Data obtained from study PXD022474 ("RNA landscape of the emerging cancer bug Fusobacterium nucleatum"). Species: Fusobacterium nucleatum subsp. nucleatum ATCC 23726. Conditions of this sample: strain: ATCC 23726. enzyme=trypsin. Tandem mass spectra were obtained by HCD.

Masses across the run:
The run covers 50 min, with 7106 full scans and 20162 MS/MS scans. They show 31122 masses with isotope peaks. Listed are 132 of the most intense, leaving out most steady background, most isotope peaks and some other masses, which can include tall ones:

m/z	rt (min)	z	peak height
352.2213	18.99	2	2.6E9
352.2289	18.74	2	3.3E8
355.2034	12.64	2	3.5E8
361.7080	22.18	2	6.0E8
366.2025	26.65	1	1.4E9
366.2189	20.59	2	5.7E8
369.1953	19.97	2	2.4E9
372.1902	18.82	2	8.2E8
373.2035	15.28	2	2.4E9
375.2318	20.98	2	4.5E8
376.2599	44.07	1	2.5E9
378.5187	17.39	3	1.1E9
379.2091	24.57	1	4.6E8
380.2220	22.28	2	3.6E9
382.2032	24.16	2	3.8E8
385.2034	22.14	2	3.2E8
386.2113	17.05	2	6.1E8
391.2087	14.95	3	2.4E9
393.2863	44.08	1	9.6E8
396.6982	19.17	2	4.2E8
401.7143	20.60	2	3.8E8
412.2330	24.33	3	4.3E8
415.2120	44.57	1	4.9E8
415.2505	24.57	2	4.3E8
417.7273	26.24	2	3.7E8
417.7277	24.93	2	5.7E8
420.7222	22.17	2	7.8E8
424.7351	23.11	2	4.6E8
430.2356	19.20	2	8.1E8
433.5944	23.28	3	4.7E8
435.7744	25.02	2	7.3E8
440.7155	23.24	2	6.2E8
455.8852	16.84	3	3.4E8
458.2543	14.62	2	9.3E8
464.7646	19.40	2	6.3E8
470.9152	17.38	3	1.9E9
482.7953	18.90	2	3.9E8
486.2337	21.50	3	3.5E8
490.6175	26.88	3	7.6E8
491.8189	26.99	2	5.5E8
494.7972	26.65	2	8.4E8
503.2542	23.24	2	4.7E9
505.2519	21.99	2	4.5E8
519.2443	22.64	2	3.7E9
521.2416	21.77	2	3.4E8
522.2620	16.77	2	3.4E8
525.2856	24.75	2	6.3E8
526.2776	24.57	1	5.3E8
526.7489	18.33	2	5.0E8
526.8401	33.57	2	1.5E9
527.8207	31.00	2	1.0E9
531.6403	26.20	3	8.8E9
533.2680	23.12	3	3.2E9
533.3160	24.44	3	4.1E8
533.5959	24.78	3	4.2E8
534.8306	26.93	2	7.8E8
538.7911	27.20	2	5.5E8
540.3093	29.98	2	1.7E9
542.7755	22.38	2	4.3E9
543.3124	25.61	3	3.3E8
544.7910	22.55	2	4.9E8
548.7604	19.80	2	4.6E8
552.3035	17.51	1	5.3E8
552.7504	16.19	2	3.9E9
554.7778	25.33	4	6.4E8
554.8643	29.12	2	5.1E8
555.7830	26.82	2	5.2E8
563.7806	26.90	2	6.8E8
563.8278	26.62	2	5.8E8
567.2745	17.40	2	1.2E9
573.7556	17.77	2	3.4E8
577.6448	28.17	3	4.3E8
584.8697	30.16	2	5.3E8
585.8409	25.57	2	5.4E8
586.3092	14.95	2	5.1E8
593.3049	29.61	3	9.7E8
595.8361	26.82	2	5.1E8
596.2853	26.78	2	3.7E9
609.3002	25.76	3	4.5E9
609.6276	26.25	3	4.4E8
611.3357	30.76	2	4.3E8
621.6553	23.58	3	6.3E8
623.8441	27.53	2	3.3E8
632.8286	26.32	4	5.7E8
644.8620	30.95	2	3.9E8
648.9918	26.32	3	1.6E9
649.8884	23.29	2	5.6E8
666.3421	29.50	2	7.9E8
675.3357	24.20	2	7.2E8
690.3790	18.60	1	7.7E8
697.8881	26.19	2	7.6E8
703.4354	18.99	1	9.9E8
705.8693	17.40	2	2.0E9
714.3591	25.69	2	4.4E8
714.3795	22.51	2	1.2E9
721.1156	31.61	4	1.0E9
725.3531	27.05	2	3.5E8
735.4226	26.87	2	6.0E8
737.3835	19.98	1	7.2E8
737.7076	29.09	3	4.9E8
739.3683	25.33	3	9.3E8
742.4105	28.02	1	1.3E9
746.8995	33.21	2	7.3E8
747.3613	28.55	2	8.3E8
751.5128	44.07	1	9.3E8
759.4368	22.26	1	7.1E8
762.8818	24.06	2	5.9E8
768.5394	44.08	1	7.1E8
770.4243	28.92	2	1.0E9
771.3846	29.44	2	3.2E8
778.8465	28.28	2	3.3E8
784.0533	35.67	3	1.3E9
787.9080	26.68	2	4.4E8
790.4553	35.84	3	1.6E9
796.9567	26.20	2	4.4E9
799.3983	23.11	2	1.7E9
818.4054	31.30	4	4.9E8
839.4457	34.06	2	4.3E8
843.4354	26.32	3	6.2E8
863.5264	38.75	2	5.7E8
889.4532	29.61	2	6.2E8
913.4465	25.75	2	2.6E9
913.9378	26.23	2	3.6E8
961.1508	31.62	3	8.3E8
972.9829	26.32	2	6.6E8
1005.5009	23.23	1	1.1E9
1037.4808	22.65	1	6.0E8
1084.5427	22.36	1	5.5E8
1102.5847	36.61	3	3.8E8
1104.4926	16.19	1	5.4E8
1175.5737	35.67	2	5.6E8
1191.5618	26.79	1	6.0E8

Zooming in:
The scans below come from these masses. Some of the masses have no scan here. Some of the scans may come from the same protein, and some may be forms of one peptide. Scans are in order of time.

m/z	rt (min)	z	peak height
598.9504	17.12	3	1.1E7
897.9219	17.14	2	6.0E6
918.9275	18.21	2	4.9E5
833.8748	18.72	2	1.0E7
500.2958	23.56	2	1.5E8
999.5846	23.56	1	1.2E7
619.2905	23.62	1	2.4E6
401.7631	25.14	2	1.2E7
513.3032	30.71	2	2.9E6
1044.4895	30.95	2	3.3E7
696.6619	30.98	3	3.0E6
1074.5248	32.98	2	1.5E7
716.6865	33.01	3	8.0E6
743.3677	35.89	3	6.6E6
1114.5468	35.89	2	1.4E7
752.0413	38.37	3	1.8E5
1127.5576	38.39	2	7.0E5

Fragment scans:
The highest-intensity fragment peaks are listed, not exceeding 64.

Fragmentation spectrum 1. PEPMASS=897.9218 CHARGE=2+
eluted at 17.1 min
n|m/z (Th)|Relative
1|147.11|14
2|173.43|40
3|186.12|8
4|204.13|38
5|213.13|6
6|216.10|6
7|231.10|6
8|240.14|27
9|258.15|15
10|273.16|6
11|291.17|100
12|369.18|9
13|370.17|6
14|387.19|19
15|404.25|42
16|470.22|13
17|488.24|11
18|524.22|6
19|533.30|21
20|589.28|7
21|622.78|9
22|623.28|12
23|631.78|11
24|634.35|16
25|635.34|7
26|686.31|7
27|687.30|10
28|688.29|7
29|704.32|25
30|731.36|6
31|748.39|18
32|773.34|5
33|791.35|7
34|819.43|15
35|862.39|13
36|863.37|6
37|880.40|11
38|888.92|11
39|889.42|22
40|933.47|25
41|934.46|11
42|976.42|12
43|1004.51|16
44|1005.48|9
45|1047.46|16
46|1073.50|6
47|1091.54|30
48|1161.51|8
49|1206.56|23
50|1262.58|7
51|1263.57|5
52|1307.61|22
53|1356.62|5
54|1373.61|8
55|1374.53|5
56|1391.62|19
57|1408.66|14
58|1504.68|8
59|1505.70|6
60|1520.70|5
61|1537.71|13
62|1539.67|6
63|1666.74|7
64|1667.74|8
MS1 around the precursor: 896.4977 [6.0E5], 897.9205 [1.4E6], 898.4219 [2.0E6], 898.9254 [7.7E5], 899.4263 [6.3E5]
What each peak is:
m/z 147.11: y_1+
m/z 186.12: y_2-H2O+
m/z 204.13: y_2+
m/z 216.10: int(NT)
m/z 231.10: int(ET)
m/z 240.14: b_2-H2O+
m/z 258.15: b_2+
m/z 273.16: y_3-H2O+
m/z 291.17: y_3+
m/z 369.18: b_3-H2O+
m/z 370.17: b_3-NH3+
m/z 387.19: b_3+
m/z 404.25: y_4+
m/z 470.22: b_4-H2O+
m/z 488.24: b_4+
m/z 533.30: y_5+
m/z 589.28: b_5+
m/z 622.78: b_12-H2O++
m/z 623.28: b_12-H2O++ iso1
m/z 631.78: b_12++
m/z 634.35: y_6+
m/z 686.31: b_6-H2O+
m/z 687.30: b_13-H2O++
m/z 704.32: b_6+
m/z 731.36: y_7-NH3+
m/z 748.39: y_7+
m/z 773.34: b_7-H2O+
m/z 791.35: b_7+
m/z 819.43: y_8+
m/z 862.39: b_8+
m/z 888.92: p-H2O++
m/z 889.42: p-NH3++
m/z 933.47: y_9+
m/z 976.42: b_9+
m/z 1004.51: y_10+
m/z 1047.46: b_10+
m/z 1091.54: y_11+
m/z 1161.51: b_11+
m/z 1206.56: y_12+
m/z 1307.61: y_13+
m/z 1373.61: b_13-H2O+
m/z 1391.62: b_13+
m/z 1408.66: y_14+
m/z 1504.68: b_14+
m/z 1520.70: y_15-NH3+
m/z 1537.71: y_15+
m/z 1666.74: y_16+
m/z 1667.74: y_16+ iso1
Peptide: KEETTDSANANTEISGK
Estimated probability: 99%
Protein: ABC transporter, solute-binding protein (HMPREF0397_0121, D5RA86)

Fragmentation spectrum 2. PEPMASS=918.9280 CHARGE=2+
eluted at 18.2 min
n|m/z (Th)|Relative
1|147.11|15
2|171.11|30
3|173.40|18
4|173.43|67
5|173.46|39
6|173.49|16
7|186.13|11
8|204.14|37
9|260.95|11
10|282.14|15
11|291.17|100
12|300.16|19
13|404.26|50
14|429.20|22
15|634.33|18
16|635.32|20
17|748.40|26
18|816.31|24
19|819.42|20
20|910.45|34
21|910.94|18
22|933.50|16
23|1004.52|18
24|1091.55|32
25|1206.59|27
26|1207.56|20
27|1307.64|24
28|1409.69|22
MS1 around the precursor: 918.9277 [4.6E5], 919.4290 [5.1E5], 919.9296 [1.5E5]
Compared with scan 1, this peptide measures about 42.01 Da heavier. Recurring here: that scan's y_2+, y_3+, y_4+, y_6+, y_7+, y_8+, y_10+ and y_11+. Shifted by that mass: scan 1's b_2+ to 300.16, b_3+ to 429.20.
What each peak is:
m/z 147.11: y_1+
m/z 171.11: b_1+
m/z 186.13: y_2-H2O+
m/z 204.14: y_2+
m/z 282.14: b_2-H2O+
m/z 291.17: y_3+
m/z 300.16: b_2+
m/z 404.26: y_4+
m/z 429.20: b_3+
m/z 634.33: y_6+
m/z 748.40: y_7+
m/z 816.31: b_7-NH3+
m/z 819.42: y_8+
m/z 1004.52: y_10+
m/z 1091.55: y_11+
m/z 1206.59: y_12+
m/z 1307.64: y_13+
Peptide: (ac)-KEETTDSANANTEISGK
Estimated probability: 90%
Protein: ABC transporter, solute-binding protein (HMPREF0397_0121, D5RA86)

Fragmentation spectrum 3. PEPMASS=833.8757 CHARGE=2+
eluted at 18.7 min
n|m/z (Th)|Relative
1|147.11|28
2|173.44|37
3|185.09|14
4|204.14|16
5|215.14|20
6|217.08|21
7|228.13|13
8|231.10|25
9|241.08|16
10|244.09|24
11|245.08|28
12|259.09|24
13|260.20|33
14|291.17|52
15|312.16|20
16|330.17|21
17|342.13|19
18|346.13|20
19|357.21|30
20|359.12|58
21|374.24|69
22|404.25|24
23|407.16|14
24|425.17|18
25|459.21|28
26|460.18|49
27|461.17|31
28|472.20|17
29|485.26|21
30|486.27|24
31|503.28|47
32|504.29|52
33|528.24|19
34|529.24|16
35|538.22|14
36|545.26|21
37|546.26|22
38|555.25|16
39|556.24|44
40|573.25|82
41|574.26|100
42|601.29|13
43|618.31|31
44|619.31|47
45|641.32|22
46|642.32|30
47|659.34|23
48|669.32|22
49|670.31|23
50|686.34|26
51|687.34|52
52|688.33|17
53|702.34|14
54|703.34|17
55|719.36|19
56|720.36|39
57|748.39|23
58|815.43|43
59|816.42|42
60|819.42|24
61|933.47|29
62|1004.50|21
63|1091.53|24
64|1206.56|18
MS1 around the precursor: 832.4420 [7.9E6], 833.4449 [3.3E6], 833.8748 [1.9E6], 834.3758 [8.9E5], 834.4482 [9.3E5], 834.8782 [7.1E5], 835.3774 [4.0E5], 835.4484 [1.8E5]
Compared with scan 1, the neutral mass is about 128.09 Da lighter. Recurring here: scan 1's y_3+, y_4+, y_7+, y_8+, y_9+, y_10+, y_11+ and y_12+. Moved by the same mass: that scan's b_3+ to 259.09 (b_2+ here).
What each peak is:
m/z 147.11: y_1+
m/z 204.14: y_2+
m/z 231.10: a_2+
m/z 241.08: b_2-H2O+
m/z 259.09: b_2+
m/z 291.17: y_3+
m/z 342.13: b_3-H2O+
m/z 404.25: y_4+
m/z 748.39: y_7+
m/z 819.42: y_8+
m/z 933.47: y_9+
m/z 1004.50: y_10+
m/z 1091.53: y_11+
m/z 1206.56: y_12+
Peptide: EETTDSANANTEISGK
Estimated probability: 99%
Protein: ABC transporter, solute-binding protein (HMPREF0397_0121, D5RA86)

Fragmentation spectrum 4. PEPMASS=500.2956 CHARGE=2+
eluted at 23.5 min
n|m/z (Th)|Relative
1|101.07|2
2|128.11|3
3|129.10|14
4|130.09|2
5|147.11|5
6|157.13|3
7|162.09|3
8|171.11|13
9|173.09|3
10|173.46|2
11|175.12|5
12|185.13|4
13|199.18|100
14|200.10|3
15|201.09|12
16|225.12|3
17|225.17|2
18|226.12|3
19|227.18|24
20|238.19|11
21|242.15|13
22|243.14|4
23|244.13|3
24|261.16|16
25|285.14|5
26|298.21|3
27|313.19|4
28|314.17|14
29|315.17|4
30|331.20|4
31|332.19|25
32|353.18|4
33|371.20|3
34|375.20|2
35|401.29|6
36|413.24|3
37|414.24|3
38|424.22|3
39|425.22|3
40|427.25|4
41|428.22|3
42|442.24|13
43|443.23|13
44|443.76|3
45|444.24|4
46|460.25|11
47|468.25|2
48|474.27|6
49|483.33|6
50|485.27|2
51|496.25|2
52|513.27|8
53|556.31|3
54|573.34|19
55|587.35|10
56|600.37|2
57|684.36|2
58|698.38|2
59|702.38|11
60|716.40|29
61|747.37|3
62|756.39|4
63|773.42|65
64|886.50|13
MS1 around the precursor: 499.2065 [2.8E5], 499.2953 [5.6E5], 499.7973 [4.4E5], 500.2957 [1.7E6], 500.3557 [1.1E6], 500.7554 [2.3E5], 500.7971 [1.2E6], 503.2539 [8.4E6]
What each peak is:
m/z 101.07: Imm-Q
m/z 129.10: y_1-H2O+
m/z 130.09: y_1-NH3+
m/z 147.11: y_1+
m/z 157.13: int(IA-CO)
m/z 173.09: int(AE-CO)
m/z 185.13: int(IA)
m/z 199.18: a_2+
m/z 200.10: int(QA)
m/z 201.09: int(AE)
m/z 227.18: b_2+
m/z 242.15: int(LQ)
m/z 243.14: y_2-H2O+
m/z 244.13: y_2-NH3+
m/z 261.16: y_2+
m/z 298.21: b_3+
m/z 313.19: int(LQA)
m/z 314.17: int(IAE)
m/z 315.17: y_3-NH3+
m/z 332.19: y_3+
m/z 353.18: int(ELQ-H2O)
m/z 371.20: int(ELQ)
m/z 443.23: y_4-NH3+
m/z 443.76: y_8++
m/z 460.25: y_4+
m/z 556.31: y_5-NH3+
m/z 573.34: y_5+
m/z 684.36: y_6-H2O+
m/z 702.38: y_6+
m/z 756.39: y_7-NH3+
m/z 773.42: y_7+
m/z 886.50: y_8+
Peptide: IIAELQANK
Estimated probability: 99%
Protein: ABC transporter, solute-binding protein (HMPREF0397_0121, D5RA86)

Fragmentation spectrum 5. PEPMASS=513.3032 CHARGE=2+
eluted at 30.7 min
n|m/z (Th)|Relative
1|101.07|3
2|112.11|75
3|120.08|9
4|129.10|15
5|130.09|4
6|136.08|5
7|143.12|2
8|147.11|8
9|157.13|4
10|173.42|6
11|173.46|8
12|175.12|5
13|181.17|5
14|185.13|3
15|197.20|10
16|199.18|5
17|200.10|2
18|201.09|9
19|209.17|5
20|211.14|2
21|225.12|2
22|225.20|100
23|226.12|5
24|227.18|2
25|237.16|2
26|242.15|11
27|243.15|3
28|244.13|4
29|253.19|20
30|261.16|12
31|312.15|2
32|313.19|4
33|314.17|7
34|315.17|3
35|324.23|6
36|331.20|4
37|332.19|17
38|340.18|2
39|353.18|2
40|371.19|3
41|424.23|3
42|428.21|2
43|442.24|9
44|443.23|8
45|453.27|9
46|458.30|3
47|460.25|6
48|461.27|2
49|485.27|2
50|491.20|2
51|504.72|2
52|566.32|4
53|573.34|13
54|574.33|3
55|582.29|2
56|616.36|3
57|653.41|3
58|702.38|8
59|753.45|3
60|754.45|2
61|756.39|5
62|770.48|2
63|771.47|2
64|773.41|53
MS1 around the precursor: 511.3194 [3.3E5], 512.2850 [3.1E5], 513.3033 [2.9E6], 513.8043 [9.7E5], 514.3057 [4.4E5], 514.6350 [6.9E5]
Compared with scan 4, this peptide measures about 26.02 Da heavier. Recurring here: that scan's y_1+, y_2+, y_3+, y_4+, y_5+, y_6+ and y_7+. Shifted by that mass: that scan's b_2+ to 253.19, b_3+ to 324.23.
What each peak is:
m/z 101.07: Imm-Q
m/z 112.11: a_1+
m/z 129.10: y_1-H2O+
m/z 130.09: y_1-NH3+
m/z 147.11: y_1+
m/z 157.13: int(IA-CO)
m/z 185.13: int(IA)
m/z 200.10: int(QA)
m/z 201.09: int(AE)
m/z 225.20: a_2+
m/z 242.15: int(LQ)
m/z 243.15: y_2-H2O+
m/z 244.13: y_2-NH3+
m/z 253.19: b_2+
m/z 261.16: y_2+
m/z 313.19: int(LQA)
m/z 314.17: int(IAE)
m/z 315.17: y_3-NH3+
m/z 324.23: b_3+
m/z 332.19: y_3+
m/z 353.18: int(ELQ-H2O)
m/z 371.19: int(ELQ)
m/z 453.27: b_4+
m/z 460.25: y_4+
m/z 573.34: y_5+
m/z 702.38: y_6+
m/z 756.39: y_7-NH3+
m/z 773.41: y_7+
Peptide: (+26)-IIAELQANK
Estimated probability: 85%
Protein: ABC transporter, solute-binding protein (HMPREF0397_0121, D5RA86)

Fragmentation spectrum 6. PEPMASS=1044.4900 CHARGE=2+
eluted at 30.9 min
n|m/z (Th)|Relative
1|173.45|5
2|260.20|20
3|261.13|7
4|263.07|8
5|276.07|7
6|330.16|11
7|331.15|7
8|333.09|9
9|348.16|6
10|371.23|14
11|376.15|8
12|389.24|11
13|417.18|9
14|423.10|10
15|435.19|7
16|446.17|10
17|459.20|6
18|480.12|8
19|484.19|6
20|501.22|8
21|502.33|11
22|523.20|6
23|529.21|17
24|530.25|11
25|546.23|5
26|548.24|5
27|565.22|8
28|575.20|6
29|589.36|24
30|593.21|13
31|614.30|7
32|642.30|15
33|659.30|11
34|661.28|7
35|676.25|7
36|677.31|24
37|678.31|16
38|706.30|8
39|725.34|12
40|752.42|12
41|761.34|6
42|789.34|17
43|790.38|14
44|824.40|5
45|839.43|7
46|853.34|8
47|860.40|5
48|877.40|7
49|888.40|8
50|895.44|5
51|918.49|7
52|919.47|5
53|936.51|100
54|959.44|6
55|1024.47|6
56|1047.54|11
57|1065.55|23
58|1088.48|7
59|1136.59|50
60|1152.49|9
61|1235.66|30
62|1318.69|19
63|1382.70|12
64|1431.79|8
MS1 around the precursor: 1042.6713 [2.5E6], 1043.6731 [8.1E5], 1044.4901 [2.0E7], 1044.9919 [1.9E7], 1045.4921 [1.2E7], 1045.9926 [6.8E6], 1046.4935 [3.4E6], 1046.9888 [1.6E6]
What each peak is:
m/z 260.20: y_2+
m/z 261.13: int(M(ox)L)
m/z 263.07: int(DM(ox))
m/z 276.07: int(C(cam)D)
m/z 331.15: b_3+
m/z 333.09: int(GC(cam)D)
m/z 348.16: int(PSY)
m/z 371.23: y_3-H2O+
m/z 376.15: int(DM(ox)L)
m/z 389.24: y_3+
m/z 423.10: int(C(cam)DM(ox))
m/z 435.19: int(PSYS)
m/z 446.17: b_4+
m/z 480.12: int(GC(cam)DM(ox))
m/z 502.33: y_4+
m/z 523.20: int(DM(ox)LM(ox))
m/z 529.21: b_5-CH4SO+
m/z 565.22: a_5+
m/z 575.20: b_5-H2O+
m/z 589.36: y_5+
m/z 593.21: b_5+
m/z 642.30: b_6-CH4SO+
m/z 677.31: int(PSYSLE)
m/z 706.30: b_6+
m/z 752.42: y_6+
m/z 789.34: b_7-CH4SO+
m/z 853.34: b_7+
m/z 888.40: b_8-CH4SO+
m/z 918.49: y_8-H2O+
m/z 919.47: y_8-NH3+
m/z 936.51: y_8+
m/z 959.44: y_16++
m/z 1047.54: y_9-H2O+
m/z 1065.55: y_9+
m/z 1088.48: b_10-CH4SO+
m/z 1136.59: y_10+
m/z 1152.49: b_10+
m/z 1235.66: y_11+
m/z 1318.69: y_12-CH4SO+
m/z 1382.70: y_12+
m/z 1431.79: y_13-CH4SO+
Peptide: LGC(cam)DM(ox)LM(ox)VAEPSYSLELK
Estimated probability: 99%
Protein: ABC transporter, solute-binding protein (HMPREF0397_0121, D5RA86)

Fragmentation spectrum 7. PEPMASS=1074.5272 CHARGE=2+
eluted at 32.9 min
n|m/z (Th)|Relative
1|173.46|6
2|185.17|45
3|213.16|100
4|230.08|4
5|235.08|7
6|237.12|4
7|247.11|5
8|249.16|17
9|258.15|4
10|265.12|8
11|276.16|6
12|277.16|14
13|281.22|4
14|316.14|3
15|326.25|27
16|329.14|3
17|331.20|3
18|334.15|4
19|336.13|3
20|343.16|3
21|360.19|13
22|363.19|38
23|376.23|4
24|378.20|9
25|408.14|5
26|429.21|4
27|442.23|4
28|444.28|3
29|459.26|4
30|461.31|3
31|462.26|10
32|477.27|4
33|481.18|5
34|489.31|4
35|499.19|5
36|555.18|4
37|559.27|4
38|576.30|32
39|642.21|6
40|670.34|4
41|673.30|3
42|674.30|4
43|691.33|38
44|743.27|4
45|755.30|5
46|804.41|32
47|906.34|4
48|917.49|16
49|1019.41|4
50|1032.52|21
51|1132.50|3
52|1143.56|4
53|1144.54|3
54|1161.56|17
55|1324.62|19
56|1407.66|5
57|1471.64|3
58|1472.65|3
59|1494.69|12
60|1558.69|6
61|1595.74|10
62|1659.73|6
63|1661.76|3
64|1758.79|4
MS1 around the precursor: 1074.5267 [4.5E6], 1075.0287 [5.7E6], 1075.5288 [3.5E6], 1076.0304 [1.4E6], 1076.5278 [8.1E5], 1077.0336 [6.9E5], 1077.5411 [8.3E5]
What each peak is:
m/z 185.17: a_2+
m/z 213.16: b_2+
m/z 230.08: int(DN)
m/z 235.08: int(SM(ox))
m/z 237.12: int(YT-CO)
m/z 247.11: int(YT-H2O)
m/z 249.16: int(IY-CO)
m/z 258.15: y_2-H2O+
m/z 265.12: int(YT)
m/z 276.16: y_2+
m/z 277.16: int(IY)
m/z 326.25: b_3+
m/z 329.14: int(DNV)
m/z 343.16: int(IDN)
m/z 360.19: int(IYT-H2O)
m/z 363.19: y_3+
m/z 376.23: int(VIY)
m/z 378.20: int(IYT)
m/z 408.14: int(YED)
m/z 442.23: int(IDNV)
m/z 461.31: a_4+
m/z 462.26: y_4+
m/z 477.27: int(VIYT)
m/z 489.31: b_4+
m/z 559.27: y_5-NH3+
m/z 576.30: y_5+
m/z 674.30: y_6-NH3+
m/z 691.33: y_6+
m/z 804.41: y_7+
m/z 917.49: y_8+
m/z 1032.52: y_9+
m/z 1143.56: y_10-H2O+
m/z 1144.54: y_10-NH3+
m/z 1161.56: y_10+
m/z 1324.62: y_11+
m/z 1407.66: y_12-CH4SO+
m/z 1471.64: y_12+
m/z 1472.65: y_12+ iso1
m/z 1494.69: y_13-CH4SO+
m/z 1558.69: y_13+
m/z 1595.74: y_14-CH4SO+
m/z 1659.73: y_14+
Peptide: IVIYTSM(ox)YEDIIDNVSEK
Estimated probability: 99%
Protein: ABC transporter, solute-binding protein (HMPREF0397_0121, D5RA86)

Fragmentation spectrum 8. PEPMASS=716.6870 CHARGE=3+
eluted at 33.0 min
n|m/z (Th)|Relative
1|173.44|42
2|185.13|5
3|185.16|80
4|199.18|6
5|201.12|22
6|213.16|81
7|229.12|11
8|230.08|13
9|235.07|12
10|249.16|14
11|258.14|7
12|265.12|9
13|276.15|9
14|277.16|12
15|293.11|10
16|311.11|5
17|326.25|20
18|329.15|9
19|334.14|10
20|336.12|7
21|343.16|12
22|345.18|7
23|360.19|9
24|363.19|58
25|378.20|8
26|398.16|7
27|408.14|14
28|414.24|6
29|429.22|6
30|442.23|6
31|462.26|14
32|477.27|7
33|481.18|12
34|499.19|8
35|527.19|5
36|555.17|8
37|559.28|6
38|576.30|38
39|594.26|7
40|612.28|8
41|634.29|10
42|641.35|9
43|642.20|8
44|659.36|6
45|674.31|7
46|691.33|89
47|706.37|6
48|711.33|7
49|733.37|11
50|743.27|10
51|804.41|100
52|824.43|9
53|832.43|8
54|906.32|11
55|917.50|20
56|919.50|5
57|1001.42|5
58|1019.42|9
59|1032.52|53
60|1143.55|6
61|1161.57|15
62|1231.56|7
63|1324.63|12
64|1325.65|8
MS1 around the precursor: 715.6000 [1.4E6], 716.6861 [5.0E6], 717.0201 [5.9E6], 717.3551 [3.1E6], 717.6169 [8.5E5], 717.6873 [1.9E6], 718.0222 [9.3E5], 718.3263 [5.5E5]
Same neutral mass as scan 7, in a different charge state and at about the same time. Recurring here: that scan's y_4+, y_5+, y_6+, y_7+, y_8+, y_9+, y_10+ and y_11+.
What each peak is:
m/z 185.16: a_2+
m/z 201.12: int(DI-CO)
m/z 213.16: b_2+
m/z 229.12: int(DI)
m/z 230.08: int(DN)
m/z 235.07: int(SM(ox))
m/z 249.16: int(IY-CO)
m/z 258.14: y_2-H2O+
m/z 265.12: int(YT)
m/z 276.15: y_2+
m/z 277.16: int(IY)
m/z 293.11: int(YE)
m/z 311.11: int(M(ox)Y)
m/z 326.25: b_3+
m/z 329.15: int(DNV)
m/z 336.12: int(TSM(ox))
m/z 343.16: int(IDN)
m/z 345.18: y_3-H2O+
m/z 360.19: int(IYT-H2O)
m/z 363.19: y_3+
m/z 378.20: int(IYT)
m/z 408.14: int(YED)
m/z 462.26: y_4+
m/z 477.27: int(VIYT)
m/z 555.17: int(M(ox)YED)
m/z 559.28: y_5-NH3+
m/z 576.30: y_5+
m/z 674.31: y_6-NH3+
m/z 691.33: y_6+
m/z 804.41: y_7+
m/z 824.43: b_7+
m/z 917.50: y_8+
m/z 1032.52: y_9+
m/z 1143.55: y_10-H2O+
m/z 1161.57: y_10+
m/z 1231.56: b_10+
m/z 1324.63: y_11+
Peptide: IVIYTSM(ox)YEDIIDNVSEK
Estimated probability: 99%
Protein: ABC transporter, solute-binding protein (HMPREF0397_0121, D5RA86)

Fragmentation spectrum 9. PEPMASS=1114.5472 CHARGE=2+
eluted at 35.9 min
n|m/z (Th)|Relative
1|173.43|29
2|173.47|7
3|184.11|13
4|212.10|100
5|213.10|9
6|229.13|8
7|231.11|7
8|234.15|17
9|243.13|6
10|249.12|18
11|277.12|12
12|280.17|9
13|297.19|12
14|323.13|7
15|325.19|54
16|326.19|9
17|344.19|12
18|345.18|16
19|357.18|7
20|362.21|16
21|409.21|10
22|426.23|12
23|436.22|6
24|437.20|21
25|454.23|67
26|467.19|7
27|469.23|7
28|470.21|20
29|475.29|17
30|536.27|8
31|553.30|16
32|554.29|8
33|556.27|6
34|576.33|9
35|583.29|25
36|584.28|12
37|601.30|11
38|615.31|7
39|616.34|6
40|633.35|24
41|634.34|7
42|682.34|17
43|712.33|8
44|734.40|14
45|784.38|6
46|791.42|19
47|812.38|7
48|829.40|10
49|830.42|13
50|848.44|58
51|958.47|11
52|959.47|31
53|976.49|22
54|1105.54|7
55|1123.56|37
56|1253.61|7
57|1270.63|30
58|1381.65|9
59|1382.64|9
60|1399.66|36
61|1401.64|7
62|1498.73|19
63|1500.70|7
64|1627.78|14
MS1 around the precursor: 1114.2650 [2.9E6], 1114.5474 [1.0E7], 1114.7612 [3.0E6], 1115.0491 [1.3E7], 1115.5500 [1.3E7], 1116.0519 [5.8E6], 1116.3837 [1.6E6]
What each peak is:
m/z 184.11: int(PN-CO)
m/z 212.10: int(PN)
m/z 234.15: y_2+
m/z 243.13: int(LE)
m/z 249.12: a_2+
m/z 277.12: b_2+
m/z 344.19: y_3-H2O+
m/z 345.18: y_3-NH3+
m/z 357.18: int(NLE)
m/z 362.21: y_3+
m/z 470.21: b_4-H2O+
m/z 475.29: y_4+
m/z 553.30: y_11-H2O++
m/z 576.33: y_5+
m/z 583.29: b_5-H2O+
m/z 584.28: b_5-NH3+
m/z 601.30: b_5+
m/z 616.34: y_6-NH3+
m/z 633.35: y_6+
m/z 682.34: int(PNLEVE)
m/z 712.33: b_6-H2O+
m/z 734.40: y_7+
m/z 791.42: y_8+
m/z 812.38: b_7-NH3+
m/z 829.40: b_7+
m/z 830.42: y_9-H2O+
m/z 848.44: y_9+
m/z 958.47: b_8+
m/z 959.47: y_10-NH3+
m/z 976.49: y_10+
m/z 1105.54: b_9+
m/z 1123.56: y_11+
m/z 1253.61: y_12-NH3+
m/z 1270.63: y_12+
m/z 1381.65: y_13-H2O+
m/z 1382.64: y_13-NH3+
m/z 1399.66: y_13+
m/z 1498.73: y_14+
m/z 1627.78: y_15+
Peptide: EFPNLEVEFFQGGTGTLQSK
Estimated probability: 99%
Protein: ABC transporter, solute-binding protein (HMPREF0397_0121, D5RA86)

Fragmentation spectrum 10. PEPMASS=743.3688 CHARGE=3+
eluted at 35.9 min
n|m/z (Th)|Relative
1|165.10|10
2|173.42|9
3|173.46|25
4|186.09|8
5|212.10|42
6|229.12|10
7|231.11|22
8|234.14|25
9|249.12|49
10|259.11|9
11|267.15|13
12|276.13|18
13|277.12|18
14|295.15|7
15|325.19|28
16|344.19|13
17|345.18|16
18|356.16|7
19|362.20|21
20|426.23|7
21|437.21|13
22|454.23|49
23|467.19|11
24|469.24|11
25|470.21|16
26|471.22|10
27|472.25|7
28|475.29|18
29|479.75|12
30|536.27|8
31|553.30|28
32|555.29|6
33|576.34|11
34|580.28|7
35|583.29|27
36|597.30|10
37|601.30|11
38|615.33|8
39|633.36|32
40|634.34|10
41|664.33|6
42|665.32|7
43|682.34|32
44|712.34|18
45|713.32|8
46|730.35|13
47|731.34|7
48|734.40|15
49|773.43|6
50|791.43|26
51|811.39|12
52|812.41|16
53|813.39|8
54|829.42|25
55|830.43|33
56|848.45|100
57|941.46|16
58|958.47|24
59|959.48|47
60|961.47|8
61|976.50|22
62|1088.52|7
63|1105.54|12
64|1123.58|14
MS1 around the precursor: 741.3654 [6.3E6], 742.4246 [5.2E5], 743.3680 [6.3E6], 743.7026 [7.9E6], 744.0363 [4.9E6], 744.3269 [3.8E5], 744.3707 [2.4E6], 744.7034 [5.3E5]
The same neutral mass as scan 9, at another charge and at about the same time. The peaks in common include that scan's y_4+, y_5+, y_6+, y_7+, y_8+, y_9+, y_10+ and y_11+.
What each peak is:
m/z 186.09: int(QG)
m/z 212.10: int(PN)
m/z 234.14: y_2+
m/z 249.12: a_2+
m/z 259.11: b_2-H2O+
m/z 267.15: int(FF-CO)
m/z 276.13: int(FQ)
m/z 277.12: b_2+
m/z 295.15: int(FF)
m/z 325.19: int(PNL)
m/z 344.19: y_3-H2O+
m/z 345.18: y_3-NH3+
m/z 356.16: b_3-H2O+
m/z 362.20: y_3+
m/z 454.23: int(PNLE)
m/z 470.21: b_4-H2O+
m/z 475.29: y_4+
m/z 479.75: y_10-H2O++
m/z 553.30: int(PNLEV)
m/z 576.34: y_5+
m/z 583.29: b_5-H2O+
m/z 601.30: b_5+
m/z 633.36: y_6+
m/z 682.34: int(PNLEVE)
m/z 712.34: b_6-H2O+
m/z 713.32: b_6-NH3+
m/z 730.35: b_6+
m/z 734.40: y_7+
m/z 791.43: y_8+
m/z 829.42: b_7+
m/z 830.43: y_9-H2O+
m/z 848.45: y_9+
m/z 959.48: y_10-NH3+
m/z 976.50: y_10+
m/z 1123.58: y_11+
Peptide: EFPNLEVEFFQGGTGTLQSK
Estimated probability: 99%
Protein: ABC transporter, solute-binding protein (HMPREF0397_0121, D5RA86)

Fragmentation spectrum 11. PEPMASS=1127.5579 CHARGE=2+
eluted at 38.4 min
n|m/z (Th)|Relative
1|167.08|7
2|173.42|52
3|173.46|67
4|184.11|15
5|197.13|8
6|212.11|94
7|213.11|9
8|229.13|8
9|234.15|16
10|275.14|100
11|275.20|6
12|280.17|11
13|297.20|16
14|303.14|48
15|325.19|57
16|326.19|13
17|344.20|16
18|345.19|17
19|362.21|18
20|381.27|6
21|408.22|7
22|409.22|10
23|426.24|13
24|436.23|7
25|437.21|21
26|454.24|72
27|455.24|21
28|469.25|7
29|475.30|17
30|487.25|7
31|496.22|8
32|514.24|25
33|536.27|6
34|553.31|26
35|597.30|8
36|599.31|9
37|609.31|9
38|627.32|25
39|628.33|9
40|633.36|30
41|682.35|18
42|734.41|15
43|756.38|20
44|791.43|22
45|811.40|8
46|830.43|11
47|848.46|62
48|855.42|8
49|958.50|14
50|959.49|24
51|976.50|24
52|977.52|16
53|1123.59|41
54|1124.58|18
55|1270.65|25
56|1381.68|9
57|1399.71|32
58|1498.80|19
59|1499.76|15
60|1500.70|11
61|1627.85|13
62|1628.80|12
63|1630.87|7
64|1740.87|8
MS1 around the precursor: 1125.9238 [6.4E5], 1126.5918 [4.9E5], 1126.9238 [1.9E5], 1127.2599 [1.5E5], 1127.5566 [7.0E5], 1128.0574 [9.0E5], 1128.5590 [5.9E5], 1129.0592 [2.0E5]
Relative to scan 10, this peptide measures about 26.02 Da heavier. Shared peaks include scan 10's y_3+, y_4+, y_6+, y_7+, y_8+, y_9+, y_10+ and y_11+. Shifted by that mass: that scan's b_2+ to 303.14, b_5+ to 627.32, b_6+ to 756.38, b_7+ to 855.42.
What each peak is:
m/z 184.11: int(PN-CO)
m/z 212.11: int(PN)
m/z 234.15: y_2+
m/z 275.14: a_2+
m/z 303.14: b_2+
m/z 325.19: int(PNL)
m/z 344.20: y_3-H2O+
m/z 345.19: y_3-NH3+
m/z 362.21: y_3+
m/z 454.24: int(PNLE)
m/z 475.30: y_4+
m/z 496.22: b_4-H2O+
m/z 514.24: b_4+
m/z 553.31: int(PNLEV)
m/z 609.31: b_5-H2O+
m/z 627.32: b_5+
m/z 633.36: y_6+
m/z 682.35: int(PNLEVE)
m/z 734.41: y_7+
m/z 756.38: b_6+
m/z 791.43: y_8+
m/z 830.43: y_9-H2O+
m/z 848.46: y_9+
m/z 855.42: b_7+
m/z 958.50: y_10-H2O+
m/z 959.49: y_10-NH3+
m/z 976.50: y_10+
m/z 1123.59: y_11+
m/z 1270.65: y_12+
m/z 1381.68: y_13-H2O+
m/z 1399.71: y_13+
m/z 1498.80: y_14+
m/z 1740.87: y_16+
Peptide: (+26)-EFPNLEVEFFQGGTGTLQSK
Estimated probability: 90%
Protein: ABC transporter, solute-binding protein (HMPREF0397_0121, D5RA86)

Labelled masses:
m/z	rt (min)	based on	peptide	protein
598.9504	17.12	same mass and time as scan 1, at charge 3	KEETTDSANANTEISGK	ABC transporter, solute-binding protein (D5RA86)
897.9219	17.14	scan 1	KEETTDSANANTEISGK	ABC transporter, solute-binding protein (D5RA86)
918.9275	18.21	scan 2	(ac)-KEETTDSANANTEISGK	ABC transporter, solute-binding protein (D5RA86)
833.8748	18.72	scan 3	EETTDSANANTEISGK	ABC transporter, solute-binding protein (D5RA86)
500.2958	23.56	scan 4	IIAELQANK	ABC transporter, solute-binding protein (D5RA86)
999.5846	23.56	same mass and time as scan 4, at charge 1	IIAELQANK	ABC transporter, solute-binding protein (D5RA86)
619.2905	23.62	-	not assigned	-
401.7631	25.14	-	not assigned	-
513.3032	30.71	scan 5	(+26)-IIAELQANK	ABC transporter, solute-binding protein (D5RA86)
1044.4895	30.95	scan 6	LGC(cam)DM(ox)LM(ox)VAEPSYSLELK	ABC transporter, solute-binding protein (D5RA86)
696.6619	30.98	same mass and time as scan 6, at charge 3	LGC(cam)DM(ox)LM(ox)VAEPSYSLELK	ABC transporter, solute-binding protein (D5RA86)
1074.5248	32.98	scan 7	IVIYTSM(ox)YEDIIDNVSEK	ABC transporter, solute-binding protein (D5RA86)
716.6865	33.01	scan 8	IVIYTSM(ox)YEDIIDNVSEK	ABC transporter, solute-binding protein (D5RA86)
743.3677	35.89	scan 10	EFPNLEVEFFQGGTGTLQSK	ABC transporter, solute-binding protein (D5RA86)
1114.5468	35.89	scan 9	EFPNLEVEFFQGGTGTLQSK	ABC transporter, solute-binding protein (D5RA86)
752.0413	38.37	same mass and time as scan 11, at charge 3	(+26)-EFPNLEVEFFQGGTGTLQSK	ABC transporter, solute-binding protein (D5RA86)
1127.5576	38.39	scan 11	(+26)-EFPNLEVEFFQGGTGTLQSK	ABC transporter, solute-binding protein (D5RA86)

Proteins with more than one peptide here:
- Scans 1, 2, 3, 4, 5, 6, 7, 8, 9, 10 and 11: 6 peptides of ABC transporter, solute-binding protein (HMPREF0397_0121, D5RA86). These scans cover residues 26-60 and 64-110 of its 352 residues.